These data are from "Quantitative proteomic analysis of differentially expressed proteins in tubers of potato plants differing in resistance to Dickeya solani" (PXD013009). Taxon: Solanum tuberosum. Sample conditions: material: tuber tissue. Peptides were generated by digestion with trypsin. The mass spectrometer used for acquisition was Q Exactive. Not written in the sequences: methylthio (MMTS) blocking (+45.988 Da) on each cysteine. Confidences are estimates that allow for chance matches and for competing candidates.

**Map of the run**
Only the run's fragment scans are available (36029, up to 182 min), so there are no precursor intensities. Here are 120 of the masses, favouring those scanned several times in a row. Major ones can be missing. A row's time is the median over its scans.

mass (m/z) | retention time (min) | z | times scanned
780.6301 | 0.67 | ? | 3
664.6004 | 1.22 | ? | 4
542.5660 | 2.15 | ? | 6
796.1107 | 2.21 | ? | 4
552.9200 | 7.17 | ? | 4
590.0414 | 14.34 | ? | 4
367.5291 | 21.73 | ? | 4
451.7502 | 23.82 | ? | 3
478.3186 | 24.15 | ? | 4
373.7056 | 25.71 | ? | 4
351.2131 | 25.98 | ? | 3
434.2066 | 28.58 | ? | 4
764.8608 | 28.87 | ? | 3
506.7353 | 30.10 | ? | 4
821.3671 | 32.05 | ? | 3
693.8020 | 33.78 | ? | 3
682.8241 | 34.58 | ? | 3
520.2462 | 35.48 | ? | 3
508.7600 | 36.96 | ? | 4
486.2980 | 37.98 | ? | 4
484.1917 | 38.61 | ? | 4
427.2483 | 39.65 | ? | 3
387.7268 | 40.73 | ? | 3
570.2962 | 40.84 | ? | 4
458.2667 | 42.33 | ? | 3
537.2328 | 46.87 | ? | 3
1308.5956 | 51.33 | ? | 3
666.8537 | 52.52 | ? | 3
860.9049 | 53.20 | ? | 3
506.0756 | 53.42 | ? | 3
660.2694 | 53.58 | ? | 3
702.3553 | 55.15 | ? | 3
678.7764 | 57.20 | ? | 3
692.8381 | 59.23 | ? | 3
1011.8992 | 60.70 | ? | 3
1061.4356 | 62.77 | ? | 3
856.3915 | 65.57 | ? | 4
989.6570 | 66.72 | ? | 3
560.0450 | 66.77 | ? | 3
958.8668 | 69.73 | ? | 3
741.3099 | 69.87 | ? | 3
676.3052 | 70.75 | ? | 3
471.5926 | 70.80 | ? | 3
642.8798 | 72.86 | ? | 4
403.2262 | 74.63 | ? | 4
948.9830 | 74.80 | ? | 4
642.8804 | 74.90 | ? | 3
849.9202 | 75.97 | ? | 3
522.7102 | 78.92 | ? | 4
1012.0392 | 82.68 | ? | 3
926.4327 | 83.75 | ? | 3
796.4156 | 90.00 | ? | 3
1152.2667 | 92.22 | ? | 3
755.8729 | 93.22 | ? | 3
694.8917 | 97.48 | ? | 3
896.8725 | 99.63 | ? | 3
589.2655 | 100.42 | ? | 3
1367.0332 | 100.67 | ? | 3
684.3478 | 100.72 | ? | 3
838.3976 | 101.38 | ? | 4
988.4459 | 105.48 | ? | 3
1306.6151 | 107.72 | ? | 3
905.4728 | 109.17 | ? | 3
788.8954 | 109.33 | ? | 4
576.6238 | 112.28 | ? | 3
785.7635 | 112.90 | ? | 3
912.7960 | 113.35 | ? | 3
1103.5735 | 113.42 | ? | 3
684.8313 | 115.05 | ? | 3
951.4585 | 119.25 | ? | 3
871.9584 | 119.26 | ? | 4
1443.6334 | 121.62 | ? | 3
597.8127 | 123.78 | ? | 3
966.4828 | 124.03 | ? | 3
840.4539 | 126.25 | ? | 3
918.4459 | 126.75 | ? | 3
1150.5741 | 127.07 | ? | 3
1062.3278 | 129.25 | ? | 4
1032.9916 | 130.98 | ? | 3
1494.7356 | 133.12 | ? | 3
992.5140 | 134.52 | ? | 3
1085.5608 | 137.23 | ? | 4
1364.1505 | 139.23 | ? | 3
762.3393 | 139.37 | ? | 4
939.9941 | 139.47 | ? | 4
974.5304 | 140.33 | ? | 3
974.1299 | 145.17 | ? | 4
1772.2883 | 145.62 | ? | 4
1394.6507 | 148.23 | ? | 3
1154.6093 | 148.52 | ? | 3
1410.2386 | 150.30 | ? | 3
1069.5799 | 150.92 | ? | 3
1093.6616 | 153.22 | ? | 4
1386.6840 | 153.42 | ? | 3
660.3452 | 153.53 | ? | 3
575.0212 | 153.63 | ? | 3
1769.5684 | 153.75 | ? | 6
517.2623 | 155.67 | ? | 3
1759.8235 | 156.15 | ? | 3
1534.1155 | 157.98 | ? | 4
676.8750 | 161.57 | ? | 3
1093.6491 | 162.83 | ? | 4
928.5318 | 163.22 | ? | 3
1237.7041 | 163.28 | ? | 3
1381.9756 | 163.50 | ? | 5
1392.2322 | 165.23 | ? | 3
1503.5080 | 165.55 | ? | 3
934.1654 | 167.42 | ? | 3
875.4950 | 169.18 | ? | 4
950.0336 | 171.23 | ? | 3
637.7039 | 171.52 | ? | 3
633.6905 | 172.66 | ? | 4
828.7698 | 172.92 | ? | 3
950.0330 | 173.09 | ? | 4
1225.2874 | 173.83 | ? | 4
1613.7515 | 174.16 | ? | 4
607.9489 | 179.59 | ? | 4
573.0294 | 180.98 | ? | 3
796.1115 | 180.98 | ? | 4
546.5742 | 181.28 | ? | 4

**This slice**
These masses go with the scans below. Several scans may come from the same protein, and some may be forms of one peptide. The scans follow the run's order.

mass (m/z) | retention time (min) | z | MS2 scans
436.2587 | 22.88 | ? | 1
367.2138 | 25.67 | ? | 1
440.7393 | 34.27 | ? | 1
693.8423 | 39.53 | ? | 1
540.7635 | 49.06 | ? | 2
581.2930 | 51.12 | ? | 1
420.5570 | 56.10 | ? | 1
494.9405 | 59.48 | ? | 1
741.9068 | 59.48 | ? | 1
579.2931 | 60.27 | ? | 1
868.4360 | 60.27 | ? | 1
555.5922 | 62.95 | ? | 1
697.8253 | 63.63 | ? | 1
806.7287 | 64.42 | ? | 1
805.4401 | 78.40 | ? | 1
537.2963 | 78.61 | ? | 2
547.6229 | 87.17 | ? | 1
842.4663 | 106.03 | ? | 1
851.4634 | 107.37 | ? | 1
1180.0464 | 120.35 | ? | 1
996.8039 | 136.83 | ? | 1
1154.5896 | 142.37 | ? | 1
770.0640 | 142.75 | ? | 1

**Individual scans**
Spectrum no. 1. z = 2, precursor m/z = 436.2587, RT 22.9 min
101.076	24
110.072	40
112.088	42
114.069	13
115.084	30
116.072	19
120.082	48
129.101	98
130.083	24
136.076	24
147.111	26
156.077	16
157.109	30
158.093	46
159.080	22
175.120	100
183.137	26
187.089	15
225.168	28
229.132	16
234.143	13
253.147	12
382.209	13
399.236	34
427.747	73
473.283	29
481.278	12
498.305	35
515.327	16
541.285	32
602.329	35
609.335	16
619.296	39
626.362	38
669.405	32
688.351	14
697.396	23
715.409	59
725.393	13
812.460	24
Shortlist: {"RLEVQAR": "confident, 99%"}
Fragment ions:
101.076	24	?
110.072	40	?
112.088	42	imm R-NH3
114.069	13	?
115.084	30	?
116.072	19	?
120.082	48	?
129.101	98	?
130.083	24	?
136.076	24	?
147.111	26	?
156.077	16	?
157.109	30	y1-H2O+
158.093	46	y1-NH3+
159.080	22	?
175.120	100	y1+
183.137	26	?
187.089	15	?
225.168	28	?
229.132	16	y2-NH3+
234.143	13	?
253.147	12	?
382.209	13	b3-NH3+
399.236	34	b3+
427.747	73	p-NH3++
473.283	29	y4+
481.278	12	b4-NH3+
498.305	35	b4+
515.327	16	?
541.285	32	?
602.329	35	y5+
609.335	16	b5-NH3+
619.296	39	?
626.362	38	b5+
669.405	32	a6+
688.351	14	?
697.396	23	b6+
715.409	59	y6+
725.393	13	?
812.460	24	?

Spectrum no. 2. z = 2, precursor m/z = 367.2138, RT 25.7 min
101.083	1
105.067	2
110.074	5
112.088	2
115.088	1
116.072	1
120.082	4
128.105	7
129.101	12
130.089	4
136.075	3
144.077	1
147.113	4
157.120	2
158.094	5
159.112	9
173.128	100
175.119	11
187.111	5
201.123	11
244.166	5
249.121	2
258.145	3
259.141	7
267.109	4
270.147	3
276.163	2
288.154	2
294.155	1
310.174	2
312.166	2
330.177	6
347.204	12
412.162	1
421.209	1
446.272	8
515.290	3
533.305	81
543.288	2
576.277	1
Shortlist: unidentified

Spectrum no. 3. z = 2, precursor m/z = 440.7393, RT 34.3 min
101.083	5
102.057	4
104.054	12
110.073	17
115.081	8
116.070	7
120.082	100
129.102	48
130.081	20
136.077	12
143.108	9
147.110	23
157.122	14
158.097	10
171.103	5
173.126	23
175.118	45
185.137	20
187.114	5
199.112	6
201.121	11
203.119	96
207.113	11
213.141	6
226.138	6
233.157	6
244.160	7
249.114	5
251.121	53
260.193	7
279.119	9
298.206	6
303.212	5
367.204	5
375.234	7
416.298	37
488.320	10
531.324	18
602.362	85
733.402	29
Shortlist: {"FMADLKR": "confident, 99%"}
Fragment ions:
101.083	5	?
102.057	4	?
104.054	12	imm M
110.073	17	?
115.081	8	?
116.070	7	?
120.082	100	imm F
129.102	48	?
130.081	20	?
136.077	12	?
143.108	9	?
147.110	23	?
157.122	14	?
158.097	10	?
171.103	5	?
173.126	23	?
175.118	45	y1+
185.137	20	?
187.114	5	?
199.112	6	?
201.121	11	?
203.119	96	?
207.113	11	?
213.141	6	?
226.138	6	?
233.157	6	?
244.160	7	?
249.114	5	?
251.121	53	a2+
260.193	7	?
279.119	9	b2+
298.206	6	?
303.212	5	y2+
367.204	5	y6++
375.234	7	?
416.298	37	y3+
488.320	10	?
531.324	18	y4+
602.362	85	y5+
733.402	29	y6+

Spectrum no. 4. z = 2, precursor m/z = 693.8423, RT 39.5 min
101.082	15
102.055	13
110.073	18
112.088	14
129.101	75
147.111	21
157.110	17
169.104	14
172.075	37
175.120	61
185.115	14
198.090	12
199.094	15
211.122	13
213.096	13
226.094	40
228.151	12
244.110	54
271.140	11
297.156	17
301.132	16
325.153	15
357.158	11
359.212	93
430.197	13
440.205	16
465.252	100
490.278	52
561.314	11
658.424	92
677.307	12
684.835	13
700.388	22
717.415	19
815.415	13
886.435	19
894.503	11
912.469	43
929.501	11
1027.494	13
Shortlist: {"ENVDPDARPFAR": "fairly confident, 85%"}
Fragment ions:
101.082	15	?
102.055	13	a1+
110.073	18	?
112.088	14	imm R-NH3
129.101	75	?
147.111	21	?
157.110	17	y1-H2O+
169.104	14	?
172.075	37	?
175.120	61	y1+
185.115	14	?
198.090	12	?
199.094	15	?
211.122	13	?
213.096	13	?
226.094	40	?
228.151	12	?
244.110	54	?
271.140	11	?
297.156	17	?
301.132	16	?
325.153	15	b3-H2O+
357.158	11	?
359.212	93	y6++
430.197	13	?
440.205	16	b8-H2O++
465.252	100	y8++
490.278	52	y4+
561.314	11	?
658.424	92	?
677.307	12	?
684.835	13	p-H2O++
700.388	22	y6-NH3+
717.415	19	y6+
815.415	13	y7-NH3+
886.435	19	?
894.503	11	?
912.469	43	y8-NH3+
929.501	11	y8+
1027.494	13	y9-NH3+

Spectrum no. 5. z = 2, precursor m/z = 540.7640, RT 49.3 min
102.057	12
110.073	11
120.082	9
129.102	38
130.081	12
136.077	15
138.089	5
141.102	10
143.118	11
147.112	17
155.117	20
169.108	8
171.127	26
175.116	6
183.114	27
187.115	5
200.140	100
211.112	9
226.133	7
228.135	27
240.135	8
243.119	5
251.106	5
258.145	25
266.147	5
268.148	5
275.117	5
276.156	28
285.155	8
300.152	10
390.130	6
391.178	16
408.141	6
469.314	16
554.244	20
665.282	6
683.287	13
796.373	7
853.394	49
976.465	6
Shortlist: {"NLGLEYDEK": "confident, 99%"}
Fragment ions:
102.057	12	?
110.073	11	?
120.082	9	?
129.102	38	y1-H2O+
130.081	12	?
136.077	15	imm Y
138.089	5	?
141.102	10	?
143.118	11	?
147.112	17	y1+
155.117	20	?
169.108	8	?
171.127	26	?
175.116	6	?
183.114	27	?
187.115	5	?
200.140	100	a2+
211.112	9	?
226.133	7	?
228.135	27	b2+
240.135	8	?
243.119	5	?
251.106	5	?
258.145	25	y2-H2O+
266.147	5	?
268.148	5	?
275.117	5	?
276.156	28	y2+
285.155	8	b3+
300.152	10	?
390.130	6	EYD-H2O internal
391.178	16	y3+
408.141	6	EYD internal
469.314	16	?
554.244	20	y4+
665.282	6	y5-H2O+
683.287	13	y5+
796.373	7	y6+
853.394	49	y7+
976.465	6	?

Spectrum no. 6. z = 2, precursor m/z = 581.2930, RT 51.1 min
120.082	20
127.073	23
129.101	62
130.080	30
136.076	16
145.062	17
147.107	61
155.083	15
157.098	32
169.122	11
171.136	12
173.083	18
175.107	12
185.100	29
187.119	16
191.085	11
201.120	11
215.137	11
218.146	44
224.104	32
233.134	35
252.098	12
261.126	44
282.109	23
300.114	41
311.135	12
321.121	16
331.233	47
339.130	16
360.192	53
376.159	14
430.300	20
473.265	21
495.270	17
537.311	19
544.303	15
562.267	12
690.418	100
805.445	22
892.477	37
Shortlist: {"DGPSDPYVLAK": "confident, 99%"}
Fragment ions:
120.082	20	?
127.073	23	?
129.101	62	y1-H2O+
130.080	30	?
136.076	16	imm Y
145.062	17	a2+
147.107	61	?
155.083	15	?
157.098	32	?
169.122	11	?
171.136	12	?
173.083	18	?
175.107	12	?
185.100	29	?
187.119	16	?
191.085	11	?
201.120	11	y2-NH3+
215.137	11	?
218.146	44	?
224.104	32	?
233.134	35	?
252.098	12	b3-H2O+
261.126	44	?
282.109	23	?
300.114	41	?
311.135	12	?
321.121	16	?
331.233	47	y3+
339.130	16	b4-H2O+
360.192	53	PYV internal
376.159	14	?
430.300	20	y4+
473.265	21	?
495.270	17	y9++
537.311	19	?
544.303	15	?
562.267	12	?
690.418	100	y6+
805.445	22	y7+
892.477	37	y8+

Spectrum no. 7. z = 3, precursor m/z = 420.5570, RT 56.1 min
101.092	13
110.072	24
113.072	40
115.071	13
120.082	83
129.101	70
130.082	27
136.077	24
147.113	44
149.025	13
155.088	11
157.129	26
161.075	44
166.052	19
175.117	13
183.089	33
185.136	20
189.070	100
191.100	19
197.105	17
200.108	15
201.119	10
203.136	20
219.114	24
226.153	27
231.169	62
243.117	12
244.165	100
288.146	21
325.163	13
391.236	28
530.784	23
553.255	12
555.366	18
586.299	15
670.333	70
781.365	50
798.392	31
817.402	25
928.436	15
Shortlist: {"AQGRPMIDFPK": "fairly confident, 90%"}
Fragment ions:
101.092	13	?
110.072	24	?
113.072	40	?
115.071	13	?
120.082	83	imm F
129.101	70	y1-H2O+
130.082	27	?
136.077	24	?
147.113	44	y1+
149.025	13	?
155.088	11	?
157.129	26	?
161.075	44	?
166.052	19	?
175.117	13	?
183.089	33	?
185.136	20	?
189.070	100	?
191.100	19	?
197.105	17	?
200.108	15	?
201.119	10	?
203.136	20	?
219.114	24	?
226.153	27	y2-H2O+
231.169	62	?
243.117	12	?
244.165	100	y2+
288.146	21	?
325.163	13	?
391.236	28	y3+
530.784	23	y9++
553.255	12	?
555.366	18	?
586.299	15	y10-NH3++
670.333	70	?
781.365	50	?
798.392	31	?
817.402	25	?
928.436	15	?

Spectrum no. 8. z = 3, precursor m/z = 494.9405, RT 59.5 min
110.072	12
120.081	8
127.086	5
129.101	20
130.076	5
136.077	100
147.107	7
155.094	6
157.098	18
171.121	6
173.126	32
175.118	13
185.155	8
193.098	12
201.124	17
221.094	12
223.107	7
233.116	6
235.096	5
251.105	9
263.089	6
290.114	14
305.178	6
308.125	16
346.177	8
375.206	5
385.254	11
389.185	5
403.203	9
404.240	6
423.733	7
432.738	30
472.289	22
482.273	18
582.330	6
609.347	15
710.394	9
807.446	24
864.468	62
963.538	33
Shortlist: {"VGYSIVGPTHSPLR": "confident, 99%"}
Fragment ions:
110.072	12	imm H
120.081	8	?
127.086	5	?
129.101	20	a2+
130.076	5	?
136.077	100	imm Y
147.107	7	?
155.094	6	?
157.098	18	b2+
171.121	6	?
173.126	32	?
175.118	13	y1+
185.155	8	?
193.098	12	GY-CO internal
201.124	17	SI internal
221.094	12	GY internal
223.107	7	YS-CO internal
233.116	6	?
235.096	5	?
251.105	9	YS internal
263.089	6	?
290.114	14	GYS-H2O internal
305.178	6	y5++
308.125	16	GYS internal
346.177	8	?
375.206	5	?
385.254	11	y3+
389.185	5	b4-H2O+
403.203	9	?
404.240	6	?
423.733	7	y8-H2O++
432.738	30	y8++
472.289	22	y4+
482.273	18	y9++
582.330	6	y11++
609.347	15	y5+
710.394	9	y6+
807.446	24	y7+
864.468	62	y8+
963.538	33	y9+

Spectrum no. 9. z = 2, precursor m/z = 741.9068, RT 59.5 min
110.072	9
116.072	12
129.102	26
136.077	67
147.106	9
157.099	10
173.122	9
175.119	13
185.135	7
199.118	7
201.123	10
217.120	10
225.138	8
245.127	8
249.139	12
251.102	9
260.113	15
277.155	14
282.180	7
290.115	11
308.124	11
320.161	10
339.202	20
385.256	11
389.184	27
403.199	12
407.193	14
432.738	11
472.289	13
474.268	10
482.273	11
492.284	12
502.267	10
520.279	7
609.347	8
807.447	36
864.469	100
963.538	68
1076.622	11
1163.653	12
The same neutral mass as scan 8, in a different charge state and at about the same time. Recurring here: that scan's y3+, y4+, y5+, y7+, y8+, y8++, y9+ and y9++.
Shortlist: {"VGYSIVGPTHSPLR": "confident, 99%"}
Fragment ions:
110.072	9	imm H
116.072	12	?
129.102	26	a2+
136.077	67	imm Y
147.106	9	?
157.099	10	b2+
173.122	9	?
175.119	13	y1+
185.135	7	?
199.118	7	?
201.123	10	SI internal
217.120	10	?
225.138	8	?
245.127	8	?
249.139	12	?
251.102	9	YS internal
260.113	15	?
277.155	14	?
282.180	7	?
290.115	11	GYS-H2O internal
308.124	11	GYS internal
320.161	10	b3+
339.202	20	?
385.256	11	y3+
389.184	27	b4-H2O+
403.199	12	?
407.193	14	b4+
432.738	11	y8++
472.289	13	y4+
474.268	10	?
482.273	11	y9++
492.284	12	a5+
502.267	10	b5-H2O+
520.279	7	b5+
609.347	8	y5+
807.447	36	y7+
864.469	100	y8+
963.538	68	y9+
1076.622	11	y10+
1163.653	12	y11+

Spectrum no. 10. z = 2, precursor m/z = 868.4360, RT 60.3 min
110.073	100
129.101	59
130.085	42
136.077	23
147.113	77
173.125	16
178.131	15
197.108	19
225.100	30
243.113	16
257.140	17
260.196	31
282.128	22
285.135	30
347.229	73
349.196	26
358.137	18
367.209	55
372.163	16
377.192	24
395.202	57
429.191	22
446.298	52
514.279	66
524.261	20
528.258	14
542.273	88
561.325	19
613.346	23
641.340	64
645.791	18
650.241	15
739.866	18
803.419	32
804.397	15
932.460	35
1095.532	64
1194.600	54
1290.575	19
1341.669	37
Shortlist: {"LGSHFVYENQDVSIK": "confident, 99%"}
Fragment ions:
110.073	100	imm H
129.101	59	y1-H2O+
130.085	42	y1-NH3+
136.077	23	imm Y
147.113	77	y1+
173.125	16	?
178.131	15	?
197.108	19	?
225.100	30	SH internal
243.113	16	?
257.140	17	HF-CO internal
260.196	31	y2+
282.128	22	?
285.135	30	HF internal
347.229	73	y3+
349.196	26	?
358.137	18	NQD internal
367.209	55	a4+
372.163	16	?
377.192	24	b4-H2O+
395.202	57	b4+
429.191	22	GSHF internal
446.298	52	y4+
514.279	66	a5+
524.261	20	b5-H2O+
528.258	14	?
542.273	88	b5+
561.325	19	y5+
613.346	23	a6+
641.340	64	b6+
645.791	18	b11++
650.241	15	?
739.866	18	y12++
803.419	32	y7+
804.397	15	b7+
932.460	35	y8+
1095.532	64	y9+
1194.600	54	y10+
1290.575	19	b11+
1341.669	37	y11+

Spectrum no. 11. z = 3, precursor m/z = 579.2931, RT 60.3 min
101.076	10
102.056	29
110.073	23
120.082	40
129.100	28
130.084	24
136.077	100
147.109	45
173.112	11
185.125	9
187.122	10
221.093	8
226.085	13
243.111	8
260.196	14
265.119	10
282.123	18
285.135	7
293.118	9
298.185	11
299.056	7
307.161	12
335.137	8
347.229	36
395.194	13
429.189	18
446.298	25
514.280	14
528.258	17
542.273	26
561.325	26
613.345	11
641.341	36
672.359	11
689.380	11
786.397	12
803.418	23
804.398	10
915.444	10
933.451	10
The same neutral mass as scan 10, in a different charge state and at about the same time. Shared peaks include scan 10's b5+, b6+, b7+, y2+, y3+, y4+, y5+ and y7+.
Shortlist: {"LGSHFVYENQDVSIK": "confident, 99%"}
Fragment ions:
101.076	10	?
102.056	29	imm E
110.073	23	imm H
120.082	40	imm F
129.100	28	?
130.084	24	y1-NH3+
136.077	100	imm Y
147.109	45	?
173.112	11	?
185.125	9	?
187.122	10	?
221.093	8	?
226.085	13	?
243.111	8	?
260.196	14	y2+
265.119	10	?
282.123	18	?
285.135	7	HF internal
293.118	9	?
298.185	11	?
299.056	7	?
307.161	12	?
335.137	8	?
347.229	36	y3+
395.194	13	?
429.189	18	GSHF internal
446.298	25	y4+
514.280	14	a5+
528.258	17	?
542.273	26	b5+
561.325	26	y5+
613.345	11	a6+
641.341	36	b6+
672.359	11	y6-NH3+
689.380	11	y6+
786.397	12	b7-H2O+
803.418	23	y7+
804.398	10	b7+
915.444	10	b8-H2O+
933.451	10	b8+

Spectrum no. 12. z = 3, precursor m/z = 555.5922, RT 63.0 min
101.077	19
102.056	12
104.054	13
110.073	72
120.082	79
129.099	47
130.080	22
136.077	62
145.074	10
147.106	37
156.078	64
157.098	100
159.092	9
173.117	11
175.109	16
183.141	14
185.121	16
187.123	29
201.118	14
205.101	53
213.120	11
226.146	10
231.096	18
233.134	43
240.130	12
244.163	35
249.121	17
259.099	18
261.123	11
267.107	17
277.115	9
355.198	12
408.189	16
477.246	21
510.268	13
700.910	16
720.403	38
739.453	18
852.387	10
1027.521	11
Shortlist: {"TMEEFSGYPIHEPK": "fairly confident, 90%"}
Fragment ions:
101.077	19	?
102.056	12	imm E
104.054	13	imm M
110.073	72	imm H
120.082	79	imm F
129.099	47	?
130.080	22	?
136.077	62	imm Y
145.074	10	?
147.106	37	?
156.078	64	?
157.098	100	?
159.092	9	?
173.117	11	?
175.109	16	?
183.141	14	?
185.121	16	?
187.123	29	?
201.118	14	?
205.101	53	a2+
213.120	11	?
226.146	10	?
231.096	18	?
233.134	43	?
240.130	12	?
244.163	35	y2+
249.121	17	?
259.099	18	?
261.123	11	?
267.107	17	?
277.115	9	?
355.198	12	y3-H2O+
408.189	16	?
477.246	21	PIHE internal
510.268	13	y4+
700.910	16	?
720.403	38	y6+
739.453	18	?
852.387	10	?
1027.521	11	y9+

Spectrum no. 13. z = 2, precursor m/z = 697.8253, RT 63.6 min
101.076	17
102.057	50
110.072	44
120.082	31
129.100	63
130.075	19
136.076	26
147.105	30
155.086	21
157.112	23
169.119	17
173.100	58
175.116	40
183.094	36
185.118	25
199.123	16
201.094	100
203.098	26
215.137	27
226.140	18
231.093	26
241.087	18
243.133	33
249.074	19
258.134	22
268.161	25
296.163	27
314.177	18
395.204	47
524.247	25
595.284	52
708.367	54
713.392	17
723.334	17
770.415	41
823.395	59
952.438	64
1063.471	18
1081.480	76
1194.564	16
Shortlist: {"EAIEEDLAEGYR": "confident, 99%"}
Fragment ions:
101.076	17	?
102.057	50	a1+
110.072	44	?
120.082	31	?
129.100	63	?
130.075	19	?
136.076	26	imm Y
147.105	30	?
155.086	21	?
157.112	23	?
169.119	17	?
173.100	58	?
175.116	40	?
183.094	36	?
185.118	25	?
199.123	16	?
201.094	100	?
203.098	26	?
215.137	27	?
226.140	18	?
231.093	26	?
241.087	18	?
243.133	33	IE internal
249.074	19	?
258.134	22	?
268.161	25	?
296.163	27	b3-H2O+
314.177	18	?
395.204	47	y3+
524.247	25	y4+
595.284	52	y5+
708.367	54	y6+
713.392	17	?
723.334	17	?
770.415	41	?
823.395	59	y7+
952.438	64	y8+
1063.471	18	y9-H2O+
1081.480	76	y9+
1194.564	16	y10+

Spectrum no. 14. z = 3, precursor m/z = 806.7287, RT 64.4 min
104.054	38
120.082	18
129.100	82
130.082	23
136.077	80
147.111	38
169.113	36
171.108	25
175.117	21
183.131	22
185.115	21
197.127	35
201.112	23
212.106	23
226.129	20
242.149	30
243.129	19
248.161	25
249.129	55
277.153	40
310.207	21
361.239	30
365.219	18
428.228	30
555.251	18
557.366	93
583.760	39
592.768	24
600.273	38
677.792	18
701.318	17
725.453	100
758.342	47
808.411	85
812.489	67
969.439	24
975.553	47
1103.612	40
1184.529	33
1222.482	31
Shortlist: {"RVGDGDTGPNTGGMGAYSPAPVLTK": "confident, 99%"}
Fragment ions:
104.054	38	imm M
120.082	18	?
129.100	82	?
130.082	23	?
136.077	80	imm Y
147.111	38	y1+
169.113	36	?
171.108	25	?
175.117	21	?
183.131	22	?
185.115	21	?
197.127	35	PV internal
201.112	23	?
212.106	23	?
226.129	20	?
242.149	30	?
243.129	19	b5++
248.161	25	y2+
249.129	55	?
277.153	40	?
310.207	21	?
361.239	30	?
365.219	18	PAPV internal
428.228	30	b4+
555.251	18	b12-H2O++
557.366	93	y5+
583.760	39	b13-H2O++
592.768	24	b13++
600.273	38	b6+
677.792	18	b15-H2O++
701.318	17	b7+
725.453	100	y7+
758.342	47	b8+
808.411	85	?
812.489	67	y8+
969.439	24	b10+
975.553	47	y9+
1103.612	40	y11+
1184.529	33	b13+
1222.482	31	?

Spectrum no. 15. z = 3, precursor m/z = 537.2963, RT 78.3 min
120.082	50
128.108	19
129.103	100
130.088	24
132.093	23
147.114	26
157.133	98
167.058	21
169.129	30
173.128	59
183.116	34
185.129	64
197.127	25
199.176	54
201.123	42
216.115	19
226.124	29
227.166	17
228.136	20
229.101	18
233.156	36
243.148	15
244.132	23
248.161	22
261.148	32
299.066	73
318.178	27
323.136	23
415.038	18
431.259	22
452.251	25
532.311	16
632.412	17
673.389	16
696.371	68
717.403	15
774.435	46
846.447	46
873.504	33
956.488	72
Shortlist: {"LALNNKPYPFGFTK": "fairly confident, 90%"}
Fragment ions:
120.082	50	imm F
128.108	19	?
129.103	100	y1-H2O+
130.088	24	y1-NH3+
132.093	23	?
147.114	26	y1+
157.133	98	a2+
167.058	21	?
169.129	30	?
173.128	59	?
183.116	34	?
185.129	64	b2+
197.127	25	?
199.176	54	?
201.123	42	?
216.115	19	?
226.124	29	?
227.166	17	?
228.136	20	?
229.101	18	?
233.156	36	?
243.148	15	?
244.132	23	?
248.161	22	y2+
261.148	32	?
299.066	73	?
318.178	27	?
323.136	23	?
415.038	18	?
431.259	22	?
452.251	25	y4+
532.311	16	?
632.412	17	?
673.389	16	?
696.371	68	y6+
717.403	15	?
774.435	46	?
846.447	46	?
873.504	33	?
956.488	72	y8+

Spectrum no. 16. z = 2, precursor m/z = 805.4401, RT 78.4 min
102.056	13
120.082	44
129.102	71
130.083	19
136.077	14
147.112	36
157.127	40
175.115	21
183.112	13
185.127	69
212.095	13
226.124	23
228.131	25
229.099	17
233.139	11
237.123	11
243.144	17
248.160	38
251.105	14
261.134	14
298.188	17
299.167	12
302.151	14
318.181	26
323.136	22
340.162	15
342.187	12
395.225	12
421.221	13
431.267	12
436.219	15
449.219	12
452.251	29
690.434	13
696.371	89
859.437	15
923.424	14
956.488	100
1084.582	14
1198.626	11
Same neutral mass as scan 15, at another charge and at about the same time. Shared peaks include scan 15's b2+, y1+, y2+, y4+, y6+ and y8+.
Shortlist: {"LALNNKPYPFGFTK": "confident, 99%"}
Fragment ions:
102.056	13	?
120.082	44	imm F
129.102	71	y1-H2O+
130.083	19	?
136.077	14	imm Y
147.112	36	y1+
157.127	40	?
175.115	21	?
183.112	13	?
185.127	69	b2+
212.095	13	?
226.124	23	?
228.131	25	?
229.099	17	?
233.139	11	?
237.123	11	?
243.144	17	NK internal
248.160	38	y2+
251.105	14	?
261.134	14	?
298.188	17	?
299.167	12	?
302.151	14	PFG internal
318.181	26	?
323.136	22	?
340.162	15	?
342.187	12	?
395.225	12	y3+
421.221	13	?
431.267	12	?
436.219	15	?
449.219	12	PFGF internal
452.251	29	y4+
690.434	13	?
696.371	89	y6+
859.437	15	y7+
923.424	14	?
956.488	100	y8+
1084.582	14	y9+
1198.626	11	y10+

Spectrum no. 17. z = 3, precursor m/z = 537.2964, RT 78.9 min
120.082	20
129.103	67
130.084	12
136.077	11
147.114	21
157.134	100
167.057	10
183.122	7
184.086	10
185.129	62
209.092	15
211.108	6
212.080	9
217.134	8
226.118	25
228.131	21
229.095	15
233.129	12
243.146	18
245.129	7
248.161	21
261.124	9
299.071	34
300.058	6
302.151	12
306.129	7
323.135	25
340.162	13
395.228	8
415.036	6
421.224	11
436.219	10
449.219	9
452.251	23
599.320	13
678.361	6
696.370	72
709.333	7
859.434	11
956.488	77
Same precursor as scan 15. Shared peaks include scan 15's b2+, y1+, y2+, y4+, y6+ and y8+.
Shortlist: {"LALNNKPYPFGFTK": "confident, 99%"}
Fragment ions:
120.082	20	imm F
129.103	67	y1-H2O+
130.084	12	y1-NH3+
136.077	11	imm Y
147.114	21	y1+
157.134	100	a2+
167.057	10	?
183.122	7	?
184.086	10	?
185.129	62	b2+
209.092	15	?
211.108	6	?
212.080	9	?
217.134	8	PF-CO internal
226.118	25	?
228.131	21	?
229.095	15	NN internal
233.129	12	PY-CO internal
243.146	18	NK internal
245.129	7	PF internal
248.161	21	y2+
261.124	9	PY internal
299.071	34	?
300.058	6	?
302.151	12	PFG internal
306.129	7	?
323.135	25	?
340.162	13	?
395.228	8	y3+
415.036	6	?
421.224	11	?
436.219	10	?
449.219	9	PFGF internal
452.251	23	y4+
599.320	13	y5+
678.361	6	y6-H2O+
696.370	72	y6+
709.333	7	PYPFGF internal
859.434	11	y7+
956.488	77	y8+

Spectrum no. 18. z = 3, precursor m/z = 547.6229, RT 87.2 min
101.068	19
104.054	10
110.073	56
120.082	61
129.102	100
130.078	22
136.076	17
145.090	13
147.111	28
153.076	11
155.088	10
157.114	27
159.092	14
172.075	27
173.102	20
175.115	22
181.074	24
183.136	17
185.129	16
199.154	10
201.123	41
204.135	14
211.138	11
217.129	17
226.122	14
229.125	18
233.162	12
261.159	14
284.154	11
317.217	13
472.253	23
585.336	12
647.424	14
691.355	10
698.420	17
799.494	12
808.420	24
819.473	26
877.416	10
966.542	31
Shortlist: {"RSLDILHDPWFNK": "confident, 99%"}
Fragment ions:
101.068	19	?
104.054	10	?
110.073	56	imm H
120.082	61	imm F
129.102	100	y1-H2O+
130.078	22	?
136.076	17	?
145.090	13	?
147.111	28	y1+
153.076	11	?
155.088	10	?
157.114	27	?
159.092	14	imm W
172.075	27	?
173.102	20	?
175.115	22	?
181.074	24	?
183.136	17	?
185.129	16	?
199.154	10	?
201.123	41	?
204.135	14	?
211.138	11	?
217.129	17	?
226.122	14	?
229.125	18	?
233.162	12	?
261.159	14	y2+
284.154	11	?
317.217	13	?
472.253	23	b4+
585.336	12	b5+
647.424	14	?
691.355	10	y5+
698.420	17	b6+
799.494	12	?
808.420	24	?
819.473	26	?
877.416	10	?
966.542	31	?

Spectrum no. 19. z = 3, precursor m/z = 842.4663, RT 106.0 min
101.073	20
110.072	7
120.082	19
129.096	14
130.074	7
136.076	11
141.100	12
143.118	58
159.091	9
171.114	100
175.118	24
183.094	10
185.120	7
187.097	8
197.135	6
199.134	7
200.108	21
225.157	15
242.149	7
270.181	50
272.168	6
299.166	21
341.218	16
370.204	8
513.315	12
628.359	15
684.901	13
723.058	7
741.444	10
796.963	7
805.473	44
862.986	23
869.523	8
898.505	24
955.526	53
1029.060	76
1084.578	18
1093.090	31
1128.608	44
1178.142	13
Shortlist: {"AVVAQFNADQLLTERPQVSALVR": "confident, 99%"}
Fragment ions:
101.073	20	?
110.072	7	?
120.082	19	imm F
129.096	14	?
130.074	7	?
136.076	11	?
141.100	12	?
143.118	58	a2+
159.091	9	?
171.114	100	b2+
175.118	24	y1+
183.094	10	?
185.120	7	?
187.097	8	?
197.135	6	?
199.134	7	?
200.108	21	?
225.157	15	?
242.149	7	QL internal
270.181	50	b3+
272.168	6	?
299.166	21	?
341.218	16	b4+
370.204	8	?
513.315	12	y9++
628.359	15	y11++
684.901	13	y12++
723.058	7	?
741.444	10	y13++
796.963	7	y14-NH3++
805.473	44	y14++
862.986	23	y15++
869.523	8	y8+
898.505	24	y16++
955.526	53	y17++
1029.060	76	y18++
1084.578	18	y19-NH3++
1093.090	31	y19++
1128.608	44	y20++
1178.142	13	y21++

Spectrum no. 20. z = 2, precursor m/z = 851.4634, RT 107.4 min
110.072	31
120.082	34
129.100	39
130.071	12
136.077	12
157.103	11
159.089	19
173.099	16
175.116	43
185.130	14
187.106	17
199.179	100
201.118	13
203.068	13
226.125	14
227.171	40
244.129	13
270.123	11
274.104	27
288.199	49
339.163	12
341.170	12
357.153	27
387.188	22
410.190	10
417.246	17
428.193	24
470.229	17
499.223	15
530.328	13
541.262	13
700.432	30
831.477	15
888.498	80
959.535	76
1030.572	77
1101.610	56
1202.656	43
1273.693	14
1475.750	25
Shortlist: {"LISDATAAAGMGLIELR": "confident, 99%"}
Fragment ions:
110.072	31	?
120.082	34	?
129.100	39	?
130.071	12	?
136.077	12	?
157.103	11	?
159.089	19	?
173.099	16	?
175.116	43	y1+
185.130	14	?
187.106	17	?
199.179	100	a2+
201.118	13	?
203.068	13	SD internal
226.125	14	?
227.171	40	?
244.129	13	ATA internal
270.123	11	?
274.104	27	SDA internal
288.199	49	?
339.163	12	?
341.170	12	?
357.153	27	?
387.188	22	ISDA internal
410.190	10	?
417.246	17	y3+
428.193	24	?
470.229	17	?
499.223	15	?
530.328	13	y4+
541.262	13	?
700.432	30	y6+
831.477	15	y7+
888.498	80	y8+
959.535	76	y9+
1030.572	77	y10+
1101.610	56	y11+
1202.656	43	y12+
1273.693	14	y13+
1475.750	25	y15+

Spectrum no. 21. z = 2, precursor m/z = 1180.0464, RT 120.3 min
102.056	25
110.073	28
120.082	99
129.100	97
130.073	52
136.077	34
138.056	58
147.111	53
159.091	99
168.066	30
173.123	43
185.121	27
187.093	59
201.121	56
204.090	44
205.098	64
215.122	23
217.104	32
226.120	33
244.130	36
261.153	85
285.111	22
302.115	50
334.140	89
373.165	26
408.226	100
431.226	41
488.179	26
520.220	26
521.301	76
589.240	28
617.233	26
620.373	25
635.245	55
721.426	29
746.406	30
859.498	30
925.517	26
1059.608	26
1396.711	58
Shortlist: {"FGEWDVNDPSSAEGFTVIFNK": "confident, 98%"}
Fragment ions:
102.056	25	imm E
110.073	28	?
120.082	99	imm F
129.100	97	?
130.073	52	?
136.077	34	?
138.056	58	?
147.111	53	y1+
159.091	99	imm W
168.066	30	?
173.123	43	?
185.121	27	?
187.093	59	?
201.121	56	?
204.090	44	?
205.098	64	b2+
215.122	23	?
217.104	32	?
226.120	33	?
244.130	36	y2-NH3+
261.153	85	y2+
285.111	22	?
302.115	50	WD internal
334.140	89	b3+
373.165	26	?
408.226	100	y3+
431.226	41	?
488.179	26	GEWD internal
520.220	26	b4+
521.301	76	y4+
589.240	28	?
617.233	26	b5-H2O+
620.373	25	y5+
635.245	55	b5+
721.426	29	y6+
746.406	30	?
859.498	30	?
925.517	26	y8+
1059.608	26	?
1396.711	58	y13+

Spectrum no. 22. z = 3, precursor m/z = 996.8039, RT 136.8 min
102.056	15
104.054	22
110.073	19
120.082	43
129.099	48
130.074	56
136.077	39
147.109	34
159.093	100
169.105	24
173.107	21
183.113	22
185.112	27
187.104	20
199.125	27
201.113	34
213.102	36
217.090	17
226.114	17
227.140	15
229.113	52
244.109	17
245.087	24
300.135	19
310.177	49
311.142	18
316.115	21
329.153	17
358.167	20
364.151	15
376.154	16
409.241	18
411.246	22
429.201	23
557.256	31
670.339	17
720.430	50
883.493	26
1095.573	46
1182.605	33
Shortlist: {"LDEAQISEFVENNMWSPDYPTLVYK": "fairly confident, 90%"}
Fragment ions:
102.056	15	imm E
104.054	22	imm M
110.073	19	?
120.082	43	imm F
129.099	48	?
130.074	56	?
136.077	39	imm Y
147.109	34	?
159.093	100	imm W
169.105	24	?
173.107	21	?
183.113	22	?
185.112	27	?
187.104	20	?
199.125	27	?
201.113	34	?
213.102	36	?
217.090	17	?
226.114	17	?
227.140	15	?
229.113	52	?
244.109	17	?
245.087	24	?
300.135	19	?
310.177	49	y2+
311.142	18	?
316.115	21	DEA internal
329.153	17	?
358.167	20	?
364.151	15	SEF internal
376.154	16	?
409.241	18	y3+
411.246	22	?
429.201	23	b4+
557.256	31	b5+
670.339	17	b6+
720.430	50	y6+
883.493	26	y7+
1095.573	46	y9+
1182.605	33	y10+

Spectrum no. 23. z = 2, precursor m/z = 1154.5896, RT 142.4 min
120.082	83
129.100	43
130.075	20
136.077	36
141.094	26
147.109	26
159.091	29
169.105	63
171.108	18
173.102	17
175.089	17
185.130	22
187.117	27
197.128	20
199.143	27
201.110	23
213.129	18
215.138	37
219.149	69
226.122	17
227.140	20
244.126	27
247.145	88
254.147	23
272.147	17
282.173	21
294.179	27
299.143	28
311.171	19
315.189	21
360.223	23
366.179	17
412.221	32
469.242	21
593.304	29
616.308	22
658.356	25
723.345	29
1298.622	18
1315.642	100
Shortlist: {"FVITGGTLGFPGPNNIENWFK": "fairly confident, 90%"}
Fragment ions:
120.082	83	imm F
129.100	43	?
130.075	20	?
136.077	36	?
141.094	26	?
147.109	26	?
159.091	29	imm W
169.105	63	?
171.108	18	?
173.102	17	?
175.089	17	?
185.130	22	?
187.117	27	?
197.128	20	?
199.143	27	?
201.110	23	?
213.129	18	?
215.138	37	?
219.149	69	a2+
226.122	17	?
227.140	20	?
244.126	27	?
247.145	88	b2+
254.147	23	?
272.147	17	?
282.173	21	?
294.179	27	y2+
299.143	28	?
311.171	19	?
315.189	21	?
360.223	23	b3+
366.179	17	PGPN internal
412.221	32	?
469.242	21	?
593.304	29	PGPNNI internal
616.308	22	?
658.356	25	b7-H2O+
723.345	29	y5+
1298.622	18	y11-NH3+
1315.642	100	y11+

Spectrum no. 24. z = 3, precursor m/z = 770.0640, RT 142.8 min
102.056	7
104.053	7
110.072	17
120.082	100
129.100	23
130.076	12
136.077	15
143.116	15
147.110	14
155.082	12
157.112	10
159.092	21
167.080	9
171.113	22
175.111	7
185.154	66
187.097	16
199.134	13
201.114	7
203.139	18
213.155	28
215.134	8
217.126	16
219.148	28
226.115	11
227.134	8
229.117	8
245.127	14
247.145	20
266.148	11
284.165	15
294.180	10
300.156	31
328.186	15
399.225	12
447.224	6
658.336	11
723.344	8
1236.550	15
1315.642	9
The same neutral mass as scan 23, at another charge and at about the same time. The peaks in common include that scan's b2+, y2+, y5+ and y11+.
Shortlist: {"FVITGGTLGFPGPNNIENWFK": "fairly confident, 90%"}
Fragment ions:
102.056	7	imm E
104.053	7	?
110.072	17	?
120.082	100	imm F
129.100	23	?
130.076	12	?
136.077	15	?
143.116	15	?
147.110	14	y1+
155.082	12	?
157.112	10	?
159.092	21	imm W
167.080	9	?
171.113	22	?
175.111	7	?
185.154	66	?
187.097	16	?
199.134	13	?
201.114	7	?
203.139	18	?
213.155	28	?
215.134	8	?
217.126	16	?
219.148	28	a2+
226.115	11	?
227.134	8	?
229.117	8	?
245.127	14	?
247.145	20	b2+
266.148	11	?
284.165	15	?
294.180	10	y2+
300.156	31	?
328.186	15	?
399.225	12	?
447.224	6	?
658.336	11	y11++
723.344	8	y5+
1236.550	15	?
1315.642	9	y11+

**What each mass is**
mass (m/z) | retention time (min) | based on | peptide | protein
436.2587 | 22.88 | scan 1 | RLEVQAR | NAD-dependent malic enzyme, mitochondrial (P37221)
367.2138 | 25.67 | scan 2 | not assigned | -
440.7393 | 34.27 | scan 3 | FMADLKR | NAD-dependent malic enzyme, mitochondrial (P37221)
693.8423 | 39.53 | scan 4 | ENVDPDARPFAR | NAD-dependent malic enzyme, mitochondrial (P37221)
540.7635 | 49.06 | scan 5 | NLGLEYDEK | Prohibitin (A0ABQ7W5S7)
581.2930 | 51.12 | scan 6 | DGPSDPYVLAK | NAD-dependent malic enzyme, mitochondrial (P37221)
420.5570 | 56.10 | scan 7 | AQGRPMIDFPK | NAD-dependent malic enzyme, mitochondrial (P37221)
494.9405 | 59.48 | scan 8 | VGYSIVGPTHSPLR | Stigma expressed protein (A0ABQ7VD43)
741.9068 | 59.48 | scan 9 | VGYSIVGPTHSPLR | Stigma expressed protein (A0ABQ7VD43)
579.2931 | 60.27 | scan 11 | LGSHFVYENQDVSIK | Stigma expressed protein (A0ABQ7VD43)
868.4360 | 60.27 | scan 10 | LGSHFVYENQDVSIK | Stigma expressed protein (A0ABQ7VD43)
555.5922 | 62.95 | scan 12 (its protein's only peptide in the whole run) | TMEEFSGYPIHEPK | Ureidoglycolate hydrolase (A0ABQ7U034) (rests on one peptide)
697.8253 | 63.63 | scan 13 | EAIEEDLAEGYR | NAD-dependent malic enzyme, mitochondrial (P37221)
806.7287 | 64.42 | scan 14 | RVGDGDTGPNTGGMGAYSPAPVLTK | phosphoribosylamine--glycine ligase (A0ABQ7WR52)
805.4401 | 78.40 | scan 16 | LALNNKPYPFGFTK | Stigma expressed protein (A0ABQ7VD43)
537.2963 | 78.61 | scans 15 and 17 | LALNNKPYPFGFTK | Stigma expressed protein (A0ABQ7VD43)
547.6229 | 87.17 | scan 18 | RSLDILHDPWFNK | NAD-dependent malic enzyme, mitochondrial (P37221)
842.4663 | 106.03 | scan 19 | AVVAQFNADQLLTERPQVSALVR | Prohibitin (A0ABQ7W5S7)
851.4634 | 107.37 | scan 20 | LISDATAAAGMGLIELR | Prohibitin (A0ABQ7W5S7)
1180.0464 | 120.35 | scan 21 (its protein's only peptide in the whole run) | FGEWDVNDPSSAEGFTVIFNK | NOI (M1BGN6) (rests on one peptide)
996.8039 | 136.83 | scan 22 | LDEAQISEFVENNMWSPDYPTLVYK | NAD-dependent malic enzyme, mitochondrial (P37221)
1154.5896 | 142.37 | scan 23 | FVITGGTLGFPGPNNIENWFK | Stigma expressed protein (A0ABQ7VD43)
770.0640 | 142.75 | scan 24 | FVITGGTLGFPGPNNIENWFK | Stigma expressed protein (A0ABQ7VD43)

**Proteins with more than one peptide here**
- Scans 1, 3, 4, 6, 7, 13, 18 and 22: 8 peptides of NAD-dependent malic enzyme, mitochondrial (P37221). These scans cover residues 48-60, 92-115, 330-340, 395-406, 579-590 and 600-624 of its 626 residues.
- Scans 5, 19 and 20: 3 peptides of Prohibitin (KY290_007047, A0ABQ7W5S7). These scans cover residues 114-122, 134-156 and 228-244 of its 279 residues.
- Scans 8, 9, 10, 11, 15, 16, 17, 23 and 24: 4 peptides of Stigma expressed protein (KY290_018060, A0ABQ7VD43). These scans cover residues 99-113, 132-166 and 210-223 of its 229 residues.